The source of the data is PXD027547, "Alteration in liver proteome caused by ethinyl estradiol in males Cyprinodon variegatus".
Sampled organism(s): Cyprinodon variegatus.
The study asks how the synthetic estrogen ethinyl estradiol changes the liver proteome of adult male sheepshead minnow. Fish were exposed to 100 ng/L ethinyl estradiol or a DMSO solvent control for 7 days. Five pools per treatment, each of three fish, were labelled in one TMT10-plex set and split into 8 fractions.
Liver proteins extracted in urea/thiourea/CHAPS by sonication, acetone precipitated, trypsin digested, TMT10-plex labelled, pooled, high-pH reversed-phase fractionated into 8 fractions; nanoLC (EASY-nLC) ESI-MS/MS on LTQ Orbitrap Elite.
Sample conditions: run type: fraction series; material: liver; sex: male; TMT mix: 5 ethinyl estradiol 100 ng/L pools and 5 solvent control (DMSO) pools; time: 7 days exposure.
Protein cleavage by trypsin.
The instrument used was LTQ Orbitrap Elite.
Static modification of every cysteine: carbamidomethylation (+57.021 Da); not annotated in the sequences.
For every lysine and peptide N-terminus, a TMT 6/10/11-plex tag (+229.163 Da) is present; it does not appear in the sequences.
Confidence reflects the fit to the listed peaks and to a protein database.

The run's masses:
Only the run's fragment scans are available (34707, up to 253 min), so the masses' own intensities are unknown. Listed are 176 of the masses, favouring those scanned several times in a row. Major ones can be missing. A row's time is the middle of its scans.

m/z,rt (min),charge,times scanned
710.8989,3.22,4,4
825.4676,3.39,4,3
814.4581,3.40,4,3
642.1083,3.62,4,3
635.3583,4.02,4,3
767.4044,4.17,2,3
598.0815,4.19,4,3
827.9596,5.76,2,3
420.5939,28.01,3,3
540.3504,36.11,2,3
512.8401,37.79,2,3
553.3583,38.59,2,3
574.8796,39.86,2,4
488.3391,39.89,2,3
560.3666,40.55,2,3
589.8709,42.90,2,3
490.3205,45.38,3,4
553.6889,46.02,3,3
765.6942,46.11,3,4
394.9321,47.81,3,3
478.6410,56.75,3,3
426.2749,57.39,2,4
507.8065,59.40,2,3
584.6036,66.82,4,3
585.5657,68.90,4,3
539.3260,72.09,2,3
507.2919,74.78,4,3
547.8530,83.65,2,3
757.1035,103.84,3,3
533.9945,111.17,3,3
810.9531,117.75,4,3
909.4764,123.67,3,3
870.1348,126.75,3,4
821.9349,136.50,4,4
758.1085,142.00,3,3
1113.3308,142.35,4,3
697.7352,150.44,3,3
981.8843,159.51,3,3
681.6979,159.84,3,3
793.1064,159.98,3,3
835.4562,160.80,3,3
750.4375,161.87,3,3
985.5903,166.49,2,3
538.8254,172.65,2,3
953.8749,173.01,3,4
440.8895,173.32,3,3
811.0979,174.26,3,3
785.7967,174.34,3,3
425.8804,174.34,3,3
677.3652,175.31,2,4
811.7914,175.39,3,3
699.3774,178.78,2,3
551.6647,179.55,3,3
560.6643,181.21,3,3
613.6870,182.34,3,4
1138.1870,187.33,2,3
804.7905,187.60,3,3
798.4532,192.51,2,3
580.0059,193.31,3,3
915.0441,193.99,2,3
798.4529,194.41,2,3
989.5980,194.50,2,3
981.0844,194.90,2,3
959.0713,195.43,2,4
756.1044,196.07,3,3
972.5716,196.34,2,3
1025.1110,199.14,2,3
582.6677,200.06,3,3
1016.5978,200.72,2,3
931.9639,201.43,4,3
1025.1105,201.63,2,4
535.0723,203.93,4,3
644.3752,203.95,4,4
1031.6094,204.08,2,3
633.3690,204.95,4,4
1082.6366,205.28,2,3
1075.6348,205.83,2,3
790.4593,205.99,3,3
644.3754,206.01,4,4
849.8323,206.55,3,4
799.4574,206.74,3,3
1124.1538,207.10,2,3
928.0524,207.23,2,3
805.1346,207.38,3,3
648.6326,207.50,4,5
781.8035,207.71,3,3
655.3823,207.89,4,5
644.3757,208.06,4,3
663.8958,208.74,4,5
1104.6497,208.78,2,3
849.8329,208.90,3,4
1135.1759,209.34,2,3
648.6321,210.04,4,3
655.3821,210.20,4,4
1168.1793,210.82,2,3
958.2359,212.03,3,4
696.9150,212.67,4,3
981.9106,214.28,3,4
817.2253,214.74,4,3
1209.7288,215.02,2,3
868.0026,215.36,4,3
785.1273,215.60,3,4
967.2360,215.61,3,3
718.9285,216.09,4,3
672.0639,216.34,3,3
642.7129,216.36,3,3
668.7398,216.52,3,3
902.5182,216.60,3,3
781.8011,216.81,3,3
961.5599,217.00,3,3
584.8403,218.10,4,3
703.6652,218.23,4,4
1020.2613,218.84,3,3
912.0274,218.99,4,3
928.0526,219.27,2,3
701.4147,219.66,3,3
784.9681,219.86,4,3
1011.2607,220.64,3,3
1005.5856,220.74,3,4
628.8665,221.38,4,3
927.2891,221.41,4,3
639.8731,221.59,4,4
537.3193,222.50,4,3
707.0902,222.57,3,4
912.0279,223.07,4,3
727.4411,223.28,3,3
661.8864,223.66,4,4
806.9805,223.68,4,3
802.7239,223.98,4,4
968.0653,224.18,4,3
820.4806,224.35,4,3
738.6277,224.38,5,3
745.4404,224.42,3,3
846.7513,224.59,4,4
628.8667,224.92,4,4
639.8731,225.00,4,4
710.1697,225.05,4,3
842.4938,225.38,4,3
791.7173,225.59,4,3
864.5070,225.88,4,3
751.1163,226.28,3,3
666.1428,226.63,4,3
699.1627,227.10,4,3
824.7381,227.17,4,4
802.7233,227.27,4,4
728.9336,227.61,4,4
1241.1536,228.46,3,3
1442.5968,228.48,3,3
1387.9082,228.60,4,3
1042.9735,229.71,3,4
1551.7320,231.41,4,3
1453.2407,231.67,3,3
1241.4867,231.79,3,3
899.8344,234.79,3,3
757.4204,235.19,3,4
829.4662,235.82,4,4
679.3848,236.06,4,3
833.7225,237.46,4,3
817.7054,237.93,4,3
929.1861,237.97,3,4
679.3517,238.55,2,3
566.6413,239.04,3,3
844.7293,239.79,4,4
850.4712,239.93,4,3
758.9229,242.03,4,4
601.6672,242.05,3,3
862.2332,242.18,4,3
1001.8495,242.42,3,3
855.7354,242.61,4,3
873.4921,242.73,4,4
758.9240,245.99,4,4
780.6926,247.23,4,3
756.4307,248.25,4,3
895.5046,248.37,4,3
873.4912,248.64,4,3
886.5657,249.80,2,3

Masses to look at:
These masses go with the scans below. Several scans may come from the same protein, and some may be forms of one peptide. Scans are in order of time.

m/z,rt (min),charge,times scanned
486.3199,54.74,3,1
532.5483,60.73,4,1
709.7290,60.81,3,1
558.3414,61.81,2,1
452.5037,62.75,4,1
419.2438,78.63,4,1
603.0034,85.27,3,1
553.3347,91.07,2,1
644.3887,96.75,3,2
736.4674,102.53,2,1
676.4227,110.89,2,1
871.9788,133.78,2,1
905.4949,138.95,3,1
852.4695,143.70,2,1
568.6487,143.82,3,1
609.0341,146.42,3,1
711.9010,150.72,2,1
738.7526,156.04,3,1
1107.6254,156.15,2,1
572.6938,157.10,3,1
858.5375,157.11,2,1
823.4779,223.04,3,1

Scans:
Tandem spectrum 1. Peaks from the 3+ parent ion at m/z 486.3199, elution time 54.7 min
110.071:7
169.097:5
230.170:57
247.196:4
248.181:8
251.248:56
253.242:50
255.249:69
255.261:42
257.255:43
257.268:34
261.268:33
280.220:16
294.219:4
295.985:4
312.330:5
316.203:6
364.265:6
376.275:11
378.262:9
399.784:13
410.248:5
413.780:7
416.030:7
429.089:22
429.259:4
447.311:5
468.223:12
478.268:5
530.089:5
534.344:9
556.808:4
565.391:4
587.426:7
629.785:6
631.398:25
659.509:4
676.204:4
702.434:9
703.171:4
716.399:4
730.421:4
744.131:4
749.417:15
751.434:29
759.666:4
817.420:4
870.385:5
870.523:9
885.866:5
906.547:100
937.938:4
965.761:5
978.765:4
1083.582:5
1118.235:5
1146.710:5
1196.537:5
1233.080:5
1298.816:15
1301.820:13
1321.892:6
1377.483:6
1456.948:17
Peptide call: KPAAPSAK
Conf.: 90%
Protein: Large ribosomal subunit protein eL24 (A0A3Q2D4U5)
Peak annotations:
| m/z | ion |
|---|---|
| 230.17 | whole tag |
| 294.22 | b1^2 |
| 316.20 | y4^2 |
| 376.28 | y1 |
| 378.26 | b3^2 |
| 413.78 | b4^2 |
| 447.31 | y2 |
| 534.34 | y3 |
| 587.43 | b1 |
| 631.40 | y4 |
| 702.43 | y5 |
| 870.52 | y7 |
| 1456.95 | precursor |

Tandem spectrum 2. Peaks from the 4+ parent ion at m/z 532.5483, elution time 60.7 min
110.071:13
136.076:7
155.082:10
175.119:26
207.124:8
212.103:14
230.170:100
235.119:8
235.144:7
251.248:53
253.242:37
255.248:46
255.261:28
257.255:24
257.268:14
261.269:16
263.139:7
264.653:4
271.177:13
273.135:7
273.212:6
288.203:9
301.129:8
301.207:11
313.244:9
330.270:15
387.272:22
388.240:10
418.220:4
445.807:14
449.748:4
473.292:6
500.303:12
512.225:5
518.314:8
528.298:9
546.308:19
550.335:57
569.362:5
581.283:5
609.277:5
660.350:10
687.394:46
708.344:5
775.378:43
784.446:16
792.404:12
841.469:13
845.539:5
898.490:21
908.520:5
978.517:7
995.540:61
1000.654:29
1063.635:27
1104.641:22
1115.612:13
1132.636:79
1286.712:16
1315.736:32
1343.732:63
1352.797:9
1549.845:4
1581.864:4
Peptide call: ASGTNDKPGGPHYVLR
Conf.: 99%
Protein: Multifunctional fusion protein (A0A3Q2EDG7)
Peak annotations:
| m/z | ion |
|---|---|
| 110.07 | imm. H |
| 136.08 | imm. Y |
| 155.08 | internal PG |
| 175.12 | y1 |
| 207.12 | internal PH-CO |
| 212.10 | internal PGG |
| 230.17 | whole tag |
| 235.12 | internal PH |
| 235.14 | internal YV-CO |
| 263.14 | internal YV |
| 271.18 | y2-NH3 |
| 273.14 | internal HY-CO |
| 273.21 | a1 |
| 288.20 | y2 |
| 301.13 | internal HY |
| 301.21 | b1 |
| 387.27 | y3 |
| 388.24 | b2 |
| 449.75 | y8^2 |
| 473.29 | internal DK |
| 518.31 | a4 |
| 546.31 | b4 |
| 550.34 | y4 |
| 569.36 | internal KPGG |
| 609.28 | internal PGGPHY |
| 660.35 | b5 |
| 687.39 | y5 |
| 775.38 | b6 |
| 784.45 | y6 |
| 841.47 | y7 |
| 898.49 | y8 |
| 978.52 | y9-NH3 |
| 995.54 | y9 |
| 1104.64 | a7 |
| 1115.61 | b7-NH3 |
| 1132.64 | b7 |
| 1286.71 | b9 |
| 1315.74 | a10 |
| 1343.73 | b10 |
| 1352.80 | y10 |
| 1581.86 | y12 |

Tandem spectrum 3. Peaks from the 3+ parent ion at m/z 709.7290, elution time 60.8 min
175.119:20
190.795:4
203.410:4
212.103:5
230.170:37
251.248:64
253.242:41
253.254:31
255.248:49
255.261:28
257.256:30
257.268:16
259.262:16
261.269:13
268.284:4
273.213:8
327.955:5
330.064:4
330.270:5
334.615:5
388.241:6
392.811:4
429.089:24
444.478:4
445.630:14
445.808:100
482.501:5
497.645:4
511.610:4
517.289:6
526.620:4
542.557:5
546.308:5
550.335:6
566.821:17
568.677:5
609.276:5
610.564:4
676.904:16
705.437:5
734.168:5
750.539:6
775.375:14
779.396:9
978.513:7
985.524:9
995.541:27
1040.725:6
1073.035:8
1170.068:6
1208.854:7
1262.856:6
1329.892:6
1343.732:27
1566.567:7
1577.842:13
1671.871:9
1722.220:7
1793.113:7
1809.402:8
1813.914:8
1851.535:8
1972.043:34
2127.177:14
The same neutral mass as scan 2, at another charge and at about the same time. The peaks in common include scan 2's b2, b4, b6, b10, y1, y4 and y9.
Peptide call: ASGTNDKPGGPHYVLR
Conf.: 90%
Protein: Multifunctional fusion protein (A0A3Q2EDG7)
Peak annotations:
| m/z | ion |
|---|---|
| 175.12 | y1 |
| 230.17 | whole tag |
| 273.21 | a1 |
| 388.24 | b2 |
| 546.31 | b4 |
| 550.34 | y4 |
| 566.82 | b7^2 |
| 676.90 | y10^2 |
| 775.38 | b6 |
| 978.51 | y9-NH3 |
| 995.54 | y9 |
| 1343.73 | b10 |
| 1577.84 | b12 |
| 2127.18 | precursor |

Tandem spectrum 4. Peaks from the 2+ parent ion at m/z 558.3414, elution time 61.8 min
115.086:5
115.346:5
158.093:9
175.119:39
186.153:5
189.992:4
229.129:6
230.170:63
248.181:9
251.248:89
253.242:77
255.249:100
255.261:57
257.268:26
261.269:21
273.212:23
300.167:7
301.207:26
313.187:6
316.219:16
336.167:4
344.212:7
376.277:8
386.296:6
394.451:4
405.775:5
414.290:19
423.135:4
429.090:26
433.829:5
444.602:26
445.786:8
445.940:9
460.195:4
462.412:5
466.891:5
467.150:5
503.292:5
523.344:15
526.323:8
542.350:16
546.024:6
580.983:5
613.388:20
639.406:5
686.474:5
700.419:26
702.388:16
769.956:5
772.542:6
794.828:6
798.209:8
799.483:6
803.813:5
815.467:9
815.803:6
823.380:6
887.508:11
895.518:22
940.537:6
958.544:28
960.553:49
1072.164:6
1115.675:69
Peptide call: AIQASVAAR
Conf.: 99%
Protein: Multifunctional fusion protein (A0A3Q2EDG7)
Peak annotations:
| m/z | ion |
|---|---|
| 158.09 | y1-NH3 |
| 175.12 | y1 |
| 229.13 | y2-NH3 |
| 230.17 | whole tag |
| 273.21 | a1 |
| 300.17 | y3-NH3 |
| 301.21 | b1 |
| 313.19 | internal IQA |
| 386.30 | a2 |
| 414.29 | b2 |
| 503.29 | y5 |
| 542.35 | b3 |
| 613.39 | b4 |
| 700.42 | b5 |
| 702.39 | y7 |
| 799.48 | b6 |
| 815.47 | y8 |
| 1115.68 | precursor |

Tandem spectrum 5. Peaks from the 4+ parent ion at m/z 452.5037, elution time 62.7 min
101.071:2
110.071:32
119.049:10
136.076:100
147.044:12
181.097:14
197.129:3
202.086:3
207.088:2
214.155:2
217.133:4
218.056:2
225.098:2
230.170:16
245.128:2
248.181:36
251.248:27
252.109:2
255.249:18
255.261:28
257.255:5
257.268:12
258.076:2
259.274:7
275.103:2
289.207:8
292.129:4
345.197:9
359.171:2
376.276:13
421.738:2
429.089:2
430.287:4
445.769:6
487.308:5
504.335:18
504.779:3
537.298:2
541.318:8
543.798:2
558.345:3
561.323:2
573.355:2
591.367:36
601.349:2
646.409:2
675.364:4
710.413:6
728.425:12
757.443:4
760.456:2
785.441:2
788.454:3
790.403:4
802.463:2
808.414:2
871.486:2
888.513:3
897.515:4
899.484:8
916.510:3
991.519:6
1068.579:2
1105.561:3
Peptide call: YQLSPFNHSQK
Conf.: 99%
Protein: Multifunctional fusion protein (A0A3Q2EDG7)
Peak annotations:
| m/z | ion |
|---|---|
| 101.07 | imm. Q |
| 110.07 | imm. H |
| 136.08 | imm. Y |
| 207.09 | internal HS-H2O |
| 217.13 | internal PF-CO |
| 225.10 | internal HS |
| 230.17 | whole tag |
| 245.13 | internal PF |
| 252.11 | internal NH |
| 359.17 | internal PFN |
| 376.28 | y1 |
| 421.74 | y5^2 |
| 487.31 | y2-NH3 |
| 504.34 | y2 |
| 543.80 | y7^2 |
| 573.36 | y3-H2O |
| 591.37 | y3 |
| 710.41 | y4-H2O |
| 728.43 | y4 |
| 1068.58 | y7-H2O |

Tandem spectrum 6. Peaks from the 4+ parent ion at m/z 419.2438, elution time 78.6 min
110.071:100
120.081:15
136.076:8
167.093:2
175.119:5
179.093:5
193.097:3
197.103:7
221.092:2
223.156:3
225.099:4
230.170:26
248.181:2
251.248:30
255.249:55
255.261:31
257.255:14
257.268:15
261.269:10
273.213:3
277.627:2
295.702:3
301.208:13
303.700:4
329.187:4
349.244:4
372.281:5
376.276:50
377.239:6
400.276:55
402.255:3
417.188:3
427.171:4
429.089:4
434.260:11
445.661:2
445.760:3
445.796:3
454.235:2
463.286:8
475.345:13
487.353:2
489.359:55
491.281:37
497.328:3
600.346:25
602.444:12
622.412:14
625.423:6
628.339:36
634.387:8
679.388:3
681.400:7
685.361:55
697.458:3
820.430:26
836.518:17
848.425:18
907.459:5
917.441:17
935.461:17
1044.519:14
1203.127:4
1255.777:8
Peptide call: FGGHGYSHILK
Conf.: 99%
Protein: N-acetyltaurine hydrolase (A0A3Q2EGX4)
Peak annotations:
| m/z | ion |
|---|---|
| 110.07 | imm. H |
| 120.08 | imm. F |
| 136.08 | imm. Y |
| 193.10 | internal GY-CO |
| 197.10 | internal SH-CO |
| 221.09 | internal GY |
| 225.10 | internal SH |
| 230.17 | whole tag |
| 349.24 | a1 |
| 376.28 | y1 |
| 377.24 | b1 |
| 434.26 | b2 |
| 463.29 | a3 |
| 489.36 | y2 |
| 491.28 | b3 |
| 600.35 | a4 |
| 602.44 | y3 |
| 628.34 | b4 |
| 685.36 | b5 |
| 820.43 | a6 |
| 848.43 | b6 |
| 907.46 | a7 |
| 917.44 | b7-H2O |
| 935.46 | b7 |

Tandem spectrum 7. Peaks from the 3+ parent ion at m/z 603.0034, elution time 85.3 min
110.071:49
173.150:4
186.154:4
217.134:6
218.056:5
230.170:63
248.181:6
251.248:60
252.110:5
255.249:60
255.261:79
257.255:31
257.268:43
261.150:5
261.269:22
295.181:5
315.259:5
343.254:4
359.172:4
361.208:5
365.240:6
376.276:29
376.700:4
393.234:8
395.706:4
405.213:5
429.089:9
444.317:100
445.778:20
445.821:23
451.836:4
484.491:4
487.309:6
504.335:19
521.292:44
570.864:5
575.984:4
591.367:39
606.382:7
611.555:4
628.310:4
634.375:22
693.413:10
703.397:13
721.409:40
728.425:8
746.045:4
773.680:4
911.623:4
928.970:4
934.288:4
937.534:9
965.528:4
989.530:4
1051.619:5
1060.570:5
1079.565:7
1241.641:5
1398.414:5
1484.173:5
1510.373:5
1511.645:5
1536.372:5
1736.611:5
Same neutral mass as scan 5, in a different charge state, but 23 min later. The peaks in common include scan 5's y1, y2, y3 and y4.
Peptide call: YQLSPFNHSQK
Conf.: 99%
Protein: Multifunctional fusion protein (A0A3Q2EDG7)
Peak annotations:
| m/z | ion |
|---|---|
| 110.07 | imm. H |
| 230.17 | whole tag |
| 359.17 | internal PFN |
| 365.24 | a1 |
| 376.28 | y1 |
| 393.23 | b1 |
| 487.31 | y2-NH3 |
| 504.34 | y2 |
| 521.29 | b2 |
| 591.37 | y3 |
| 606.38 | a3 |
| 634.38 | b3 |
| 693.41 | a4 |
| 703.40 | b4-H2O |
| 721.41 | b4 |
| 728.43 | y4 |
| 937.53 | a6 |
| 965.53 | b6 |
| 989.53 | y6 |
| 1079.57 | b7 |

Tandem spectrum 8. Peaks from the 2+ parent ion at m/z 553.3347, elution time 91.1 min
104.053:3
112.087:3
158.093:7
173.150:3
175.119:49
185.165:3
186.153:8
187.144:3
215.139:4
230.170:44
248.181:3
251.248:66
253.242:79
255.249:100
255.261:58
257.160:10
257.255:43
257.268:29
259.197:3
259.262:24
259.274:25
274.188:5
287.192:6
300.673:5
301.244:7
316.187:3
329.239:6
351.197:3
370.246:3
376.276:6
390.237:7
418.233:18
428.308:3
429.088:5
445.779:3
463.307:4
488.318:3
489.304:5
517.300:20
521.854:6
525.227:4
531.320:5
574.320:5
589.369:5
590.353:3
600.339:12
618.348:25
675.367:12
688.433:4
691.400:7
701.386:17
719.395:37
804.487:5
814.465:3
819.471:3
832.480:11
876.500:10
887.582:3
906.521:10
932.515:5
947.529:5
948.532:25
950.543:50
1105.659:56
Peptide call: GMVTTLVR
Conf.: 99%
Protein: Mitochondrial basic amino acids transporter (A0A3Q2D4B2)
Peak annotations:
| m/z | ion |
|---|---|
| 104.05 | imm. M |
| 112.09 | imm. R-NH3 |
| 158.09 | y1-NH3 |
| 175.12 | y1 |
| 230.17 | whole tag |
| 257.16 | y2-NH3 |
| 259.20 | a1 |
| 274.19 | y2 |
| 287.19 | b1 |
| 316.19 | internal TTL |
| 370.25 | y3-NH3 |
| 390.24 | a2 |
| 418.23 | b2 |
| 488.32 | y4 |
| 489.30 | a3 |
| 517.30 | b3 |
| 589.37 | y5 |
| 590.35 | a4 |
| 600.34 | b4-H2O |
| 618.35 | b4 |
| 688.43 | y6 |
| 691.40 | a5 |
| 701.39 | b5-H2O |
| 719.40 | b5 |
| 804.49 | a6 |
| 814.47 | b6-H2O |
| 819.47 | y7 |
| 832.48 | b6 |
| 1105.66 | precursor |

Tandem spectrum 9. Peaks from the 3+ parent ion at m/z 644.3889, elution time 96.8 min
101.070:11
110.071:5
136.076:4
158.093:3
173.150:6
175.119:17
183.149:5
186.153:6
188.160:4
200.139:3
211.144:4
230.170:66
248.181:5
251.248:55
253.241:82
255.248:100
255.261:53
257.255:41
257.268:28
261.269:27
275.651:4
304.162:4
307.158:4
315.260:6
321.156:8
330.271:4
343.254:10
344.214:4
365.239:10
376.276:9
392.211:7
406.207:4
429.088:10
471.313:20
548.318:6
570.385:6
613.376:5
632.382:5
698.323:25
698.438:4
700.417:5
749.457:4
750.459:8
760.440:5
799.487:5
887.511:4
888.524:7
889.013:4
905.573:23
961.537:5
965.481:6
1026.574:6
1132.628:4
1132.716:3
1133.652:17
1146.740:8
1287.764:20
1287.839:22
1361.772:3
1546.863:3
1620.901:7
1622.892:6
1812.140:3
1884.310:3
Peptide call: LQVQNVDKPLYR
Conf.: 90%
Protein: Mitochondrial basic amino acids transporter (A0A3Q2D4B2)
Peak annotations:
| m/z | ion |
|---|---|
| 101.07 | imm. Q |
| 136.08 | imm. Y |
| 158.09 | y1-NH3 |
| 175.12 | y1 |
| 230.17 | whole tag |
| 315.26 | a1 |
| 321.16 | y2-NH3 |
| 343.25 | b1 |
| 471.31 | b2 |
| 548.32 | y4 |
| 570.39 | b3 |
| 698.44 | b4 |
| 905.57 | y5 |
| 1026.57 | b7 |
| 1361.77 | y9 |

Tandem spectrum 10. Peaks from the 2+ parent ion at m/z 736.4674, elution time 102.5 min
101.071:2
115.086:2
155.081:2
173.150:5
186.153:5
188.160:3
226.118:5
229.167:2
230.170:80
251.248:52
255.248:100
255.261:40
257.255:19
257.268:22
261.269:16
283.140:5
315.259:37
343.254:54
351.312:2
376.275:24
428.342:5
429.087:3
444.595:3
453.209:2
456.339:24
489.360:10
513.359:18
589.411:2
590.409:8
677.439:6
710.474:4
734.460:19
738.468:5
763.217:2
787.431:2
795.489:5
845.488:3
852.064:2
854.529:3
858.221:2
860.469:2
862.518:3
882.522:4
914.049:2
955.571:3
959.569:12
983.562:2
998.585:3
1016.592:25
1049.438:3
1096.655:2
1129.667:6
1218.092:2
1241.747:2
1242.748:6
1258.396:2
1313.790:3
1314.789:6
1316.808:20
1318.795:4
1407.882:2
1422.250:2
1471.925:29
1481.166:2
Peptide call: LLGPQGSTIK
Conf.: 99%
Protein: KH domain-containing, RNA-binding, signal transduction-associated protein 1 (A0A3Q2FUE2)
Peak annotations:
| m/z | ion |
|---|---|
| 101.07 | imm. Q |
| 230.17 | whole tag |
| 283.14 | internal GPQ |
| 315.26 | a1 |
| 343.25 | b1 |
| 376.28 | y1 |
| 428.34 | a2 |
| 456.34 | b2 |
| 489.36 | y2 |
| 513.36 | b3 |
| 590.41 | y3 |
| 677.44 | y4 |
| 710.47 | a5 |
| 734.46 | y5 |
| 738.47 | b5 |
| 795.49 | b6 |
| 845.49 | y6-NH3 |
| 854.53 | a7 |
| 862.52 | y6 |
| 882.52 | b7 |
| 955.57 | a8 |
| 959.57 | y7 |
| 983.56 | b8 |
| 998.59 | y8-H2O |
| 1016.59 | y8 |
| 1096.66 | b9 |
| 1129.67 | y9 |
| 1471.93 | precursor |

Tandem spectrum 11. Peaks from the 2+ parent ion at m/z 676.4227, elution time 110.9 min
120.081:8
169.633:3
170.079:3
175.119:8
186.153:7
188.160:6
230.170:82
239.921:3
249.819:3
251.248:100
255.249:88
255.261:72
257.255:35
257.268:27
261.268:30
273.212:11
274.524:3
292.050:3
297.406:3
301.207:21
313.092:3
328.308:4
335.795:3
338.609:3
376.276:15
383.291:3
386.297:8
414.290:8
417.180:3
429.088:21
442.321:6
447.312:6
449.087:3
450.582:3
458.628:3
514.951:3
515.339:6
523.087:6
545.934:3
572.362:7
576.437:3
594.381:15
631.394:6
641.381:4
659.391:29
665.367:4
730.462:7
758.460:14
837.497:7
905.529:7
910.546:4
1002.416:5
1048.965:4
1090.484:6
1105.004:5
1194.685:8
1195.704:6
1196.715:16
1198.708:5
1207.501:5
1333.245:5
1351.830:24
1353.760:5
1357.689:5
Peptide call: ALTGSVFAK
Conf.: 99%
Protein: Multifunctional fusion protein (A0A3Q2EDG7)
Peak annotations:
| m/z | ion |
|---|---|
| 120.08 | imm. F |
| 230.17 | whole tag |
| 273.21 | a1 |
| 301.21 | b1 |
| 376.28 | y1 |
| 386.30 | a2 |
| 414.29 | b2 |
| 447.31 | y2 |
| 515.34 | b3 |
| 572.36 | b4 |
| 594.38 | y3 |
| 631.39 | a5 |
| 641.38 | b5-H2O |
| 659.39 | b5 |
| 730.46 | a6 |
| 758.46 | b6 |
| 837.50 | y6 |
| 905.53 | b7 |
| 1351.83 | precursor |

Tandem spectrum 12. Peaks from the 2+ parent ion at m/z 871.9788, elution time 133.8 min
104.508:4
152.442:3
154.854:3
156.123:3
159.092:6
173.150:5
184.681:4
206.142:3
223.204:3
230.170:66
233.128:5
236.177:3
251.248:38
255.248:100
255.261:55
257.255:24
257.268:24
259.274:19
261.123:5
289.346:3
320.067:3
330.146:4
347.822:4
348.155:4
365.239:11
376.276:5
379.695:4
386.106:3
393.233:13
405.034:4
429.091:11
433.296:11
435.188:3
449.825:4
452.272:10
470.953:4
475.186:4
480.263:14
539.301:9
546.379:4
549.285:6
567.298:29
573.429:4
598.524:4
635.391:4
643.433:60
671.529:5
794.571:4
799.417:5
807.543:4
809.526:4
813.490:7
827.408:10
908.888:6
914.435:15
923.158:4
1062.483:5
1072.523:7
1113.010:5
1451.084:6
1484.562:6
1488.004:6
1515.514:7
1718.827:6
Peptide call: YSSPYSWPLGK
Conf.: 99%
Protein: Metaxin 2 (A0A3Q2DSL8)
Peak annotations:
| m/z | ion |
|---|---|
| 159.09 | imm. W |
| 230.17 | whole tag |
| 330.15 | internal SPY-H2O |
| 348.16 | internal SPY |
| 365.24 | a1 |
| 376.28 | y1 |
| 393.23 | b1 |
| 433.30 | y2 |
| 435.19 | internal SSPY |
| 452.27 | a2 |
| 480.26 | b2 |
| 539.30 | a3 |
| 546.38 | y3 |
| 549.29 | b3-H2O |
| 567.30 | b3 |
| 643.43 | y4 |
| 799.42 | a5 |
| 827.41 | b5 |
| 914.44 | b6 |

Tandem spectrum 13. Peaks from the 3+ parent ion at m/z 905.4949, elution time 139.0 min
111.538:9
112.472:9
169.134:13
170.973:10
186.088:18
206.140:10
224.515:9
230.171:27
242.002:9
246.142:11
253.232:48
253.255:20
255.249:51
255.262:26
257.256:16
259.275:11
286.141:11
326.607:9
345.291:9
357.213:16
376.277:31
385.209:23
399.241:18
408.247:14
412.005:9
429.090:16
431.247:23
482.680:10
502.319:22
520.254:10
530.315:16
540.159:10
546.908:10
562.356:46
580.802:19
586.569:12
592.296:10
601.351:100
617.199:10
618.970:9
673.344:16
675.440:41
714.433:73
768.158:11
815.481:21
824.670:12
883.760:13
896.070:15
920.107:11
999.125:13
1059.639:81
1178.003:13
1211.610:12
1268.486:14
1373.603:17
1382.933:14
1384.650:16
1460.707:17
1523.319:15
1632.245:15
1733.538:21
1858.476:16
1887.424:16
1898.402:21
Peptide call: SNVALTCNANANPVPTSVIWK
Conf.: 90%
Protein: Si:ch73-22o12.1 (A0A3Q2GR73)
Peak annotations:
| m/z | ion |
|---|---|
| 230.17 | whole tag |
| 286.14 | internal PTS |
| 376.28 | y1 |
| 385.21 | internal VPTS |
| 399.24 | internal VIW |
| 431.25 | b2 |
| 502.32 | a3 |
| 530.32 | b3 |
| 562.36 | y2 |
| 601.35 | b4 |
| 675.44 | y3 |
| 714.43 | b5 |
| 815.48 | b6 |
| 1059.64 | y7 |

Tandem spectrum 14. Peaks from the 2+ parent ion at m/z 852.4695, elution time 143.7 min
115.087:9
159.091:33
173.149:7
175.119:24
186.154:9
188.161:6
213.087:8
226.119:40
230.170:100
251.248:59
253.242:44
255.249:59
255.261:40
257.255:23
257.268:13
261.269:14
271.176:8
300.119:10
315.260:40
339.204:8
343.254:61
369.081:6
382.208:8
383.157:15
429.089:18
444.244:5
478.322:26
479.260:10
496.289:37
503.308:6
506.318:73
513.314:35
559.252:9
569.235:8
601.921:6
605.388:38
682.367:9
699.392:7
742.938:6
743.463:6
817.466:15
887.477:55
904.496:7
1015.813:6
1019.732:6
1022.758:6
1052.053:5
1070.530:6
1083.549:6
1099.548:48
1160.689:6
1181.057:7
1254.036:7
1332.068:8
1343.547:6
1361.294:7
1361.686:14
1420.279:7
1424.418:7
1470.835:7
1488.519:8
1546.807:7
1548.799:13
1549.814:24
Peptide call: LYVPDSTWPQIR
Conf.: 99%
Protein: Multifunctional fusion protein (A0A3Q2EDG7)
Peak annotations:
| m/z | ion |
|---|---|
| 159.09 | imm. W |
| 175.12 | y1 |
| 213.09 | internal PD |
| 226.12 | internal PQ |
| 230.17 | whole tag |
| 271.18 | y2-NH3 |
| 300.12 | internal PDS |
| 315.26 | a1 |
| 339.20 | internal PQI |
| 343.25 | b1 |
| 444.24 | y7^2 |
| 478.32 | a2 |
| 496.29 | y4-NH3 |
| 506.32 | b2 |
| 513.31 | y4 |
| 605.39 | b3 |
| 682.37 | y5-NH3 |
| 699.39 | y5 |
| 817.47 | b5 |
| 887.48 | y7 |
| 904.50 | b6 |
| 1099.55 | y9 |
| 1361.69 | y11 |

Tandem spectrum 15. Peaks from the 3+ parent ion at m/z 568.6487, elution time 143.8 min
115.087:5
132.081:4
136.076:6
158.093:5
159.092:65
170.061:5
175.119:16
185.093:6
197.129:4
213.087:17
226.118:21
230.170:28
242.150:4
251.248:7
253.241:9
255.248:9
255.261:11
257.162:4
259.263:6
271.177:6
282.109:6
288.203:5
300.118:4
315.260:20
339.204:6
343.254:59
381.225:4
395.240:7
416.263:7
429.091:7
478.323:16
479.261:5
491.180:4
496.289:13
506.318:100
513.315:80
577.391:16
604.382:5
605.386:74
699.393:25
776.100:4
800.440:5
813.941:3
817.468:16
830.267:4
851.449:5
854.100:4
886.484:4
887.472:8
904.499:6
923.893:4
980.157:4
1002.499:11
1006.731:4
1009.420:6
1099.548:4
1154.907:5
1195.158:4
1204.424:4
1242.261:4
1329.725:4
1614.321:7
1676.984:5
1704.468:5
The same neutral mass as scan 14, at another charge and at about the same time. Recurring here: scan 14's b3, b5, b6, y1, y4, y5, y7 and y9.
Peptide call: LYVPDSTWPQIR
Conf.: 99%
Protein: Multifunctional fusion protein (A0A3Q2EDG7)
Peak annotations:
| m/z | ion |
|---|---|
| 136.08 | imm. Y |
| 158.09 | y1-NH3 |
| 159.09 | imm. W |
| 175.12 | y1 |
| 185.09 | internal PD-CO |
| 197.13 | internal VP |
| 213.09 | internal PD |
| 226.12 | internal PQ |
| 230.17 | whole tag |
| 242.15 | internal QI |
| 257.16 | y4^2 |
| 271.18 | y2-NH3 |
| 282.11 | internal PDS-H2O |
| 288.20 | y2 |
| 300.12 | internal PDS |
| 315.26 | a1 |
| 339.20 | internal PQI |
| 343.25 | b1 |
| 416.26 | y3 |
| 478.32 | a2 |
| 496.29 | y4-NH3 |
| 506.32 | b2 |
| 513.32 | y4 |
| 577.39 | a3 |
| 605.39 | b3 |
| 699.39 | y5 |
| 800.44 | y6 |
| 817.47 | b5 |
| 886.48 | b6-H2O |
| 887.47 | y7 |
| 904.50 | b6 |
| 1002.50 | y8 |
| 1099.55 | y9 |

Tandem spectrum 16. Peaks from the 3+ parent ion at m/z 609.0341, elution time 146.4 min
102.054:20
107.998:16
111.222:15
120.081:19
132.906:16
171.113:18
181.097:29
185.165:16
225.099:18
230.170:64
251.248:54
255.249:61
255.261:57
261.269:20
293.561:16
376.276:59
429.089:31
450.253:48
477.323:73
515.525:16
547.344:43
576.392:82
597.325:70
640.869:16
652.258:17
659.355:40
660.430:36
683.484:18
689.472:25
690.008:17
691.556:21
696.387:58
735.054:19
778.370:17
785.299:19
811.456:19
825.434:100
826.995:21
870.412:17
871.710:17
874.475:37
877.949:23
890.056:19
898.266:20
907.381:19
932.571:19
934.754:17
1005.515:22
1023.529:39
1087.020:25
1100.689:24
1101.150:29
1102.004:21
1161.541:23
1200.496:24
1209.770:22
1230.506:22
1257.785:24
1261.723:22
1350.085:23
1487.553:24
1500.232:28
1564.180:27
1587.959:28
Peptide call: GYFVEPTIIVTK
Conf.: 99%
Protein: Multifunctional fusion protein (A0A3Q2EDG7)
Peak annotations:
| m/z | ion |
|---|---|
| 102.05 | imm. E |
| 120.08 | imm. F |
| 230.17 | whole tag |
| 376.28 | y1 |
| 450.25 | b2 |
| 477.32 | y2 |
| 576.39 | y3 |
| 597.33 | b3 |
| 689.47 | y4 |
| 696.39 | b4 |
| 825.43 | b5 |
| 1005.52 | b7-H2O |
| 1023.53 | b7 |

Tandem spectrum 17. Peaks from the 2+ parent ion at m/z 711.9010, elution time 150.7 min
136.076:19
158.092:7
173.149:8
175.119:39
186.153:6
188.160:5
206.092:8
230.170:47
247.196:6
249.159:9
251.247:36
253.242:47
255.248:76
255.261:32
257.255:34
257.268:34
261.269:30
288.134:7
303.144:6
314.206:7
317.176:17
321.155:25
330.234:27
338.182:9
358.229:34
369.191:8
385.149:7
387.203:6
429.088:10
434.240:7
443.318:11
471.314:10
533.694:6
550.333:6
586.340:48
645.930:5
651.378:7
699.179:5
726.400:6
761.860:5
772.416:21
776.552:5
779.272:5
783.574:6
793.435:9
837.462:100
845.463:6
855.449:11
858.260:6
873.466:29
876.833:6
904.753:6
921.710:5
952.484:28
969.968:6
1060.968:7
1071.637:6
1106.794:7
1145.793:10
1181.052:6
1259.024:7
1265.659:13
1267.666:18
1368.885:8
Peptide call: QIN[Deamidated]WTVLYR
Conf.: 99%
Protein: Large ribosomal subunit protein eL24 (A0A3Q2D4U5)
Peak annotations:
| m/z | ion |
|---|---|
| 136.08 | imm. Y |
| 158.09 | y1-NH3 |
| 175.12 | y1 |
| 230.17 | whole tag |
| 288.13 | internal WT |
| 314.21 | internal TVL |
| 321.16 | y2-NH3 |
| 330.23 | a1 |
| 338.18 | y2 |
| 358.23 | b1 |
| 369.19 | internal WTV-H2O |
| 387.20 | internal WTV |
| 434.24 | y3-NH3 |
| 443.32 | a2 |
| 471.31 | b2 |
| 550.33 | y4 |
| 586.34 | b3 |
| 651.38 | y5 |
| 772.42 | b4 |
| 837.46 | y6 |
| 855.45 | b5-H2O |
| 873.47 | b5 |
| 952.48 | y7 |

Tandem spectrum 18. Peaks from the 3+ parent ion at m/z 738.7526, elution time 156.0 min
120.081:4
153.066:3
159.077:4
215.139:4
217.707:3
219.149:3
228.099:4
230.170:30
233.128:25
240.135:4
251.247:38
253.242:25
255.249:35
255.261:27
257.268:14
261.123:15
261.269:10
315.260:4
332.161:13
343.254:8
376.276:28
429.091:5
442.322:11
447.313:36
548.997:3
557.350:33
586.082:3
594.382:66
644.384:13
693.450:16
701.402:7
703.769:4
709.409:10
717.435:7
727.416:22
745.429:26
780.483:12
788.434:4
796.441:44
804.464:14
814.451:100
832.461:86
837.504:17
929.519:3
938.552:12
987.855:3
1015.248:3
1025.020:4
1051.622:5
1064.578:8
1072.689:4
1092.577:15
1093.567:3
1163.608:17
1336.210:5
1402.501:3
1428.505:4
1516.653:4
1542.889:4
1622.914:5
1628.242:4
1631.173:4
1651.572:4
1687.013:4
Compared with scan 11, this peptide measures about 862.41 Da heavier. Recurring here: that scan's y1, y2, y3 and y6. Shifted by that mass: scan 11's b1 to 1163.61 (b9 here).
Peptide call: LVDSTSPYALTGSVFAK
Conf.: 99%
Protein: Multifunctional fusion protein (A0A3Q2EDG7)
Peak annotations:
| m/z | ion |
|---|---|
| 120.08 | imm. F |
| 159.08 | internal TG |
| 215.14 | internal LT |
| 230.17 | whole tag |
| 233.13 | internal PY-CO |
| 261.12 | internal PY |
| 315.26 | a1 |
| 332.16 | internal PYA |
| 343.25 | b1 |
| 376.28 | y1 |
| 442.32 | b2 |
| 447.31 | y2 |
| 557.35 | b3 |
| 594.38 | y3 |
| 644.38 | b4 |
| 693.45 | y4 |
| 717.44 | a5 |
| 727.42 | b5-H2O |
| 745.43 | b5 |
| 780.48 | y5 |
| 804.46 | a6 |
| 814.45 | b6-H2O |
| 832.46 | b6 |
| 837.50 | y6 |
| 929.52 | b7 |
| 938.55 | y7 |
| 1064.58 | a8 |
| 1092.58 | b8 |
| 1163.61 | b9 |

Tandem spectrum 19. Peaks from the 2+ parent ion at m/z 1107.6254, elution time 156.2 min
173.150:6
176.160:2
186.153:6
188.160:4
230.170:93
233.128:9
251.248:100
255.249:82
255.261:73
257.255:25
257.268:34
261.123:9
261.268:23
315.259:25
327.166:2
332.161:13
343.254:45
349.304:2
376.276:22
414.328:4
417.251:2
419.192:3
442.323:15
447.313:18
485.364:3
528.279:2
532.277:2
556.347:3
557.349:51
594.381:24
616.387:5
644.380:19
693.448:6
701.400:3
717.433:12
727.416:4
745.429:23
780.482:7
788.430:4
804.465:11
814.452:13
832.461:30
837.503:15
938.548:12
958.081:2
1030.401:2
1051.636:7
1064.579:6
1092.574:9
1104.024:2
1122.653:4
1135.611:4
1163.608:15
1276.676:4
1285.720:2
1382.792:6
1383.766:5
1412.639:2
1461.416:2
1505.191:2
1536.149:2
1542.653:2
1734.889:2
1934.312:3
Same neutral mass as scan 18, in a different charge state and at about the same time. The peaks in common include scan 18's b9, y1, y2, y3, y4, y5, y6 and y7.
Peptide call: LVDSTSPYALTGSVFAK
Conf.: 99%
Protein: Multifunctional fusion protein (A0A3Q2EDG7)
Peak annotations:
| m/z | ion |
|---|---|
| 230.17 | whole tag |
| 315.26 | a1 |
| 332.16 | internal PYA |
| 343.25 | b1 |
| 376.28 | y1 |
| 414.33 | a2 |
| 419.19 | internal SPYA |
| 442.32 | b2 |
| 447.31 | y2 |
| 557.35 | b3 |
| 594.38 | y3 |
| 616.39 | a4 |
| 644.38 | b4 |
| 693.45 | y4 |
| 717.43 | a5 |
| 727.42 | b5-H2O |
| 745.43 | b5 |
| 780.48 | y5 |
| 804.47 | a6 |
| 814.45 | b6-H2O |
| 832.46 | b6 |
| 837.50 | y6 |
| 938.55 | y7 |
| 1051.64 | y8 |
| 1064.58 | a8 |
| 1092.57 | b8 |
| 1135.61 | a9 |
| 1163.61 | b9 |
| 1285.72 | y10 |
| 1382.79 | y11 |

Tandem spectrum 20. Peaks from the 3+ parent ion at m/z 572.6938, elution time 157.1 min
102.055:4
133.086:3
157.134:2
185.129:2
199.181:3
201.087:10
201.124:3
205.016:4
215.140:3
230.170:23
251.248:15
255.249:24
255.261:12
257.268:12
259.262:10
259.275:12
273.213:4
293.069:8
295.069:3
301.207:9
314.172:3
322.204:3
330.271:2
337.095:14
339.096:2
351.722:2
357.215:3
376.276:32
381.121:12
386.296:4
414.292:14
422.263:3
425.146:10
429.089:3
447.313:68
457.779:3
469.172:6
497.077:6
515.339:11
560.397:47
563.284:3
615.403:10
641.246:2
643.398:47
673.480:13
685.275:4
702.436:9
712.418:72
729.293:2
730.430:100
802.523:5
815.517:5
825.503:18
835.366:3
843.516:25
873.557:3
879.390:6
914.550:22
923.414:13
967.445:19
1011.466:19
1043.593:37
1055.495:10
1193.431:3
Peptide call: AITGASLAEILAK
Conf.: 99%
Protein: Large ribosomal subunit protein eL24 (A0A3Q2D4U5)
Peak annotations:
| m/z | ion |
|---|---|
| 102.06 | imm. E |
| 157.13 | internal LA-CO |
| 185.13 | internal LA |
| 201.09 | internal AE |
| 201.12 | internal SL |
| 215.14 | internal IT |
| 230.17 | whole tag |
| 273.21 | a1 |
| 301.21 | b1 |
| 314.17 | internal LAE |
| 376.28 | y1 |
| 386.30 | a2 |
| 414.29 | b2 |
| 447.31 | y2 |
| 515.34 | b3 |
| 560.40 | y3 |
| 615.40 | a5 |
| 643.40 | b5 |
| 673.48 | y4 |
| 702.44 | a6 |
| 712.42 | b6-H2O |
| 730.43 | b6 |
| 802.52 | y5 |
| 815.52 | a7 |
| 825.50 | b7-H2O |
| 843.52 | b7 |
| 873.56 | y6 |
| 914.55 | b8 |
| 1043.59 | b9 |

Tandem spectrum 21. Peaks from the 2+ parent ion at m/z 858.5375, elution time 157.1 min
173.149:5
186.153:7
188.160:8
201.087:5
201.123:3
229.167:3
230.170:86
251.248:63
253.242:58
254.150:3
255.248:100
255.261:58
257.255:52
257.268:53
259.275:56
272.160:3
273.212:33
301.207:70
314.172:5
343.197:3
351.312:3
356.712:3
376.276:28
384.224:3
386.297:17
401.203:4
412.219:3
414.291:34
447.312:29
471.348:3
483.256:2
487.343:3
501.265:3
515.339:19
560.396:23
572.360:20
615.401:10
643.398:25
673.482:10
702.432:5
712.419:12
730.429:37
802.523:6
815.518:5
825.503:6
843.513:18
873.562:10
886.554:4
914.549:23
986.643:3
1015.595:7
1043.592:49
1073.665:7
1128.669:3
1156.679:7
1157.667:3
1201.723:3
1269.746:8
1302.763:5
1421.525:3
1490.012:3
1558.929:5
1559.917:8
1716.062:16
The same neutral mass as scan 20, at another charge and at about the same time. The peaks in common include scan 20's b8, b9, y1, y2, y3, y4, y5 and y6.
Peptide call: AITGASLAEILAK
Conf.: 99%
Protein: Large ribosomal subunit protein eL24 (A0A3Q2D4U5)
Peak annotations:
| m/z | ion |
|---|---|
| 201.09 | internal AE |
| 201.12 | internal SL |
| 230.17 | whole tag |
| 254.15 | internal ITG-H2O |
| 272.16 | internal ITG |
| 273.21 | a1 |
| 301.21 | b1 |
| 314.17 | internal LAE |
| 343.20 | internal ITGA |
| 376.28 | y1 |
| 386.30 | a2 |
| 401.20 | internal SLAE |
| 414.29 | b2 |
| 447.31 | y2 |
| 487.34 | a3 |
| 515.34 | b3 |
| 560.40 | y3 |
| 572.36 | b4 |
| 615.40 | a5 |
| 643.40 | b5 |
| 673.48 | y4 |
| 702.43 | a6 |
| 712.42 | b6-H2O |
| 730.43 | b6 |
| 802.52 | y5 |
| 815.52 | a7 |
| 825.50 | b7-H2O |
| 843.51 | b7 |
| 873.56 | y6 |
| 886.55 | a8 |
| 914.55 | b8 |
| 986.64 | y7 |
| 1015.60 | a9 |
| 1043.59 | b9 |
| 1156.68 | b10 |
| 1716.06 | precursor |

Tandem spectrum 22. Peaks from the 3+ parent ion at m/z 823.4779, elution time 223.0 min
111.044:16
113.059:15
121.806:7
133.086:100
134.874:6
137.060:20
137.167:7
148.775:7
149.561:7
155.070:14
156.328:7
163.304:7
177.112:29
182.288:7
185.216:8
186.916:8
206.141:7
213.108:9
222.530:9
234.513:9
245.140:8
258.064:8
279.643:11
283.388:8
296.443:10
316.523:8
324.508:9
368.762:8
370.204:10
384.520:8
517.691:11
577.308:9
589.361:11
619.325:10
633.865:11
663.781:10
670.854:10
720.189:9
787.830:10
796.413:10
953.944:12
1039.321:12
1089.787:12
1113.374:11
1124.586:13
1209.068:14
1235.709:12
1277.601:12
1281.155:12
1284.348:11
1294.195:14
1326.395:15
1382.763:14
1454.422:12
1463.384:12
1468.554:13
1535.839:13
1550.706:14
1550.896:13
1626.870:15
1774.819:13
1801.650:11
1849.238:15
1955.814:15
Peptide call: LM[Oxidation]VGSQGIRMSADKSGK
Conf.: 20%
Close rivals: LHNGFHLPPPRSISREIIR, 20%; none of these, 60%
More than one peptide fits the precursor and some of the fragments.
Protein: Family with sequence similarity 43 member B (A0A3Q2DVW5), if the peptide is right
Peak annotations (first sequence):
| m/z | ion |
|---|---|
| 589.36 | b3 |
| 796.41 | b13^2 |
| 1550.90 | y10 |

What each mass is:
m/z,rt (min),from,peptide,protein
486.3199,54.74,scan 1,KPAAPSAK,Large ribosomal subunit protein eL24 (A0A3Q2D4U5)
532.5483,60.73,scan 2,ASGTNDKPGGPHYVLR,Multifunctional fusion protein (A0A3Q2EDG7)
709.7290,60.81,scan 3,ASGTNDKPGGPHYVLR,Multifunctional fusion protein (A0A3Q2EDG7)
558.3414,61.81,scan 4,AIQASVAAR,Multifunctional fusion protein (A0A3Q2EDG7)
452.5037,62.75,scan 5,YQLSPFNHSQK,Multifunctional fusion protein (A0A3Q2EDG7)
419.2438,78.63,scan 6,FGGHGYSHILK,N-acetyltaurine hydrolase (A0A3Q2EGX4)
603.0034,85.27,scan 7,YQLSPFNHSQK,Multifunctional fusion protein (A0A3Q2EDG7)
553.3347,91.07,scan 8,GMVTTLVR,Mitochondrial basic amino acids transporter (A0A3Q2D4B2)
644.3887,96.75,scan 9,LQVQNVDKPLYR,Mitochondrial basic amino acids transporter (A0A3Q2D4B2)
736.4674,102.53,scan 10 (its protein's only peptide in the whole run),LLGPQGSTIK,"KH domain-containing, RNA-binding, signal transduction-associated protein 1 (A0A3Q2FUE2) (rests on one peptide)"
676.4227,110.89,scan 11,ALTGSVFAK,Multifunctional fusion protein (A0A3Q2EDG7)
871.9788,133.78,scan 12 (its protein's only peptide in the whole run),YSSPYSWPLGK,Metaxin 2 (A0A3Q2DSL8) (rests on one peptide)
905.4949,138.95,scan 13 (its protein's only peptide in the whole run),SNVALTCNANANPVPTSVIWK,Si:ch73-22o12.1 (A0A3Q2GR73) (rests on one peptide)
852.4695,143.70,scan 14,LYVPDSTWPQIR,Multifunctional fusion protein (A0A3Q2EDG7)
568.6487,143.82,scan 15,LYVPDSTWPQIR,Multifunctional fusion protein (A0A3Q2EDG7)
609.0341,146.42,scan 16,GYFVEPTIIVTK,Multifunctional fusion protein (A0A3Q2EDG7)
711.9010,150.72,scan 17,QIN[Deamidated]WTVLYR,Large ribosomal subunit protein eL24 (A0A3Q2D4U5)
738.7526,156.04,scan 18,LVDSTSPYALTGSVFAK,Multifunctional fusion protein (A0A3Q2EDG7)
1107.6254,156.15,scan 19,LVDSTSPYALTGSVFAK,Multifunctional fusion protein (A0A3Q2EDG7)
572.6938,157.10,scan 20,AITGASLAEILAK,Large ribosomal subunit protein eL24 (A0A3Q2D4U5)
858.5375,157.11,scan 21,AITGASLAEILAK,Large ribosomal subunit protein eL24 (A0A3Q2D4U5)
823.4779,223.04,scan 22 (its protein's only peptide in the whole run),LM[Oxidation]VGSQGIRMSADKSGK (only a guess),"Family with sequence similarity 43 member B (A0A3Q2DVW5), if the peptide is right (rests on one peptide)"

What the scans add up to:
- Scans 1, 17, 20 and 21: 3 peptides of Large ribosomal subunit protein eL24 (A0A3Q2D4U5). These scans cover residues 54-62, 87-99 and 130-137 of its 163 residues.
- Scans 2, 3, 4, 5, 7, 11, 14, 15, 16, 18 and 19: 7 peptides of Multifunctional fusion protein (A0A3Q2EDG7). These scans cover residues 73-83, 98-106, 347-358, 419-430, 462-478 and 518-533 of its 556 residues.
- Scans 8 and 9: 2 peptides of Mitochondrial basic amino acids transporter (A0A3Q2D4B2). These scans cover residues 29-40 and 157-164 of its 310 residues.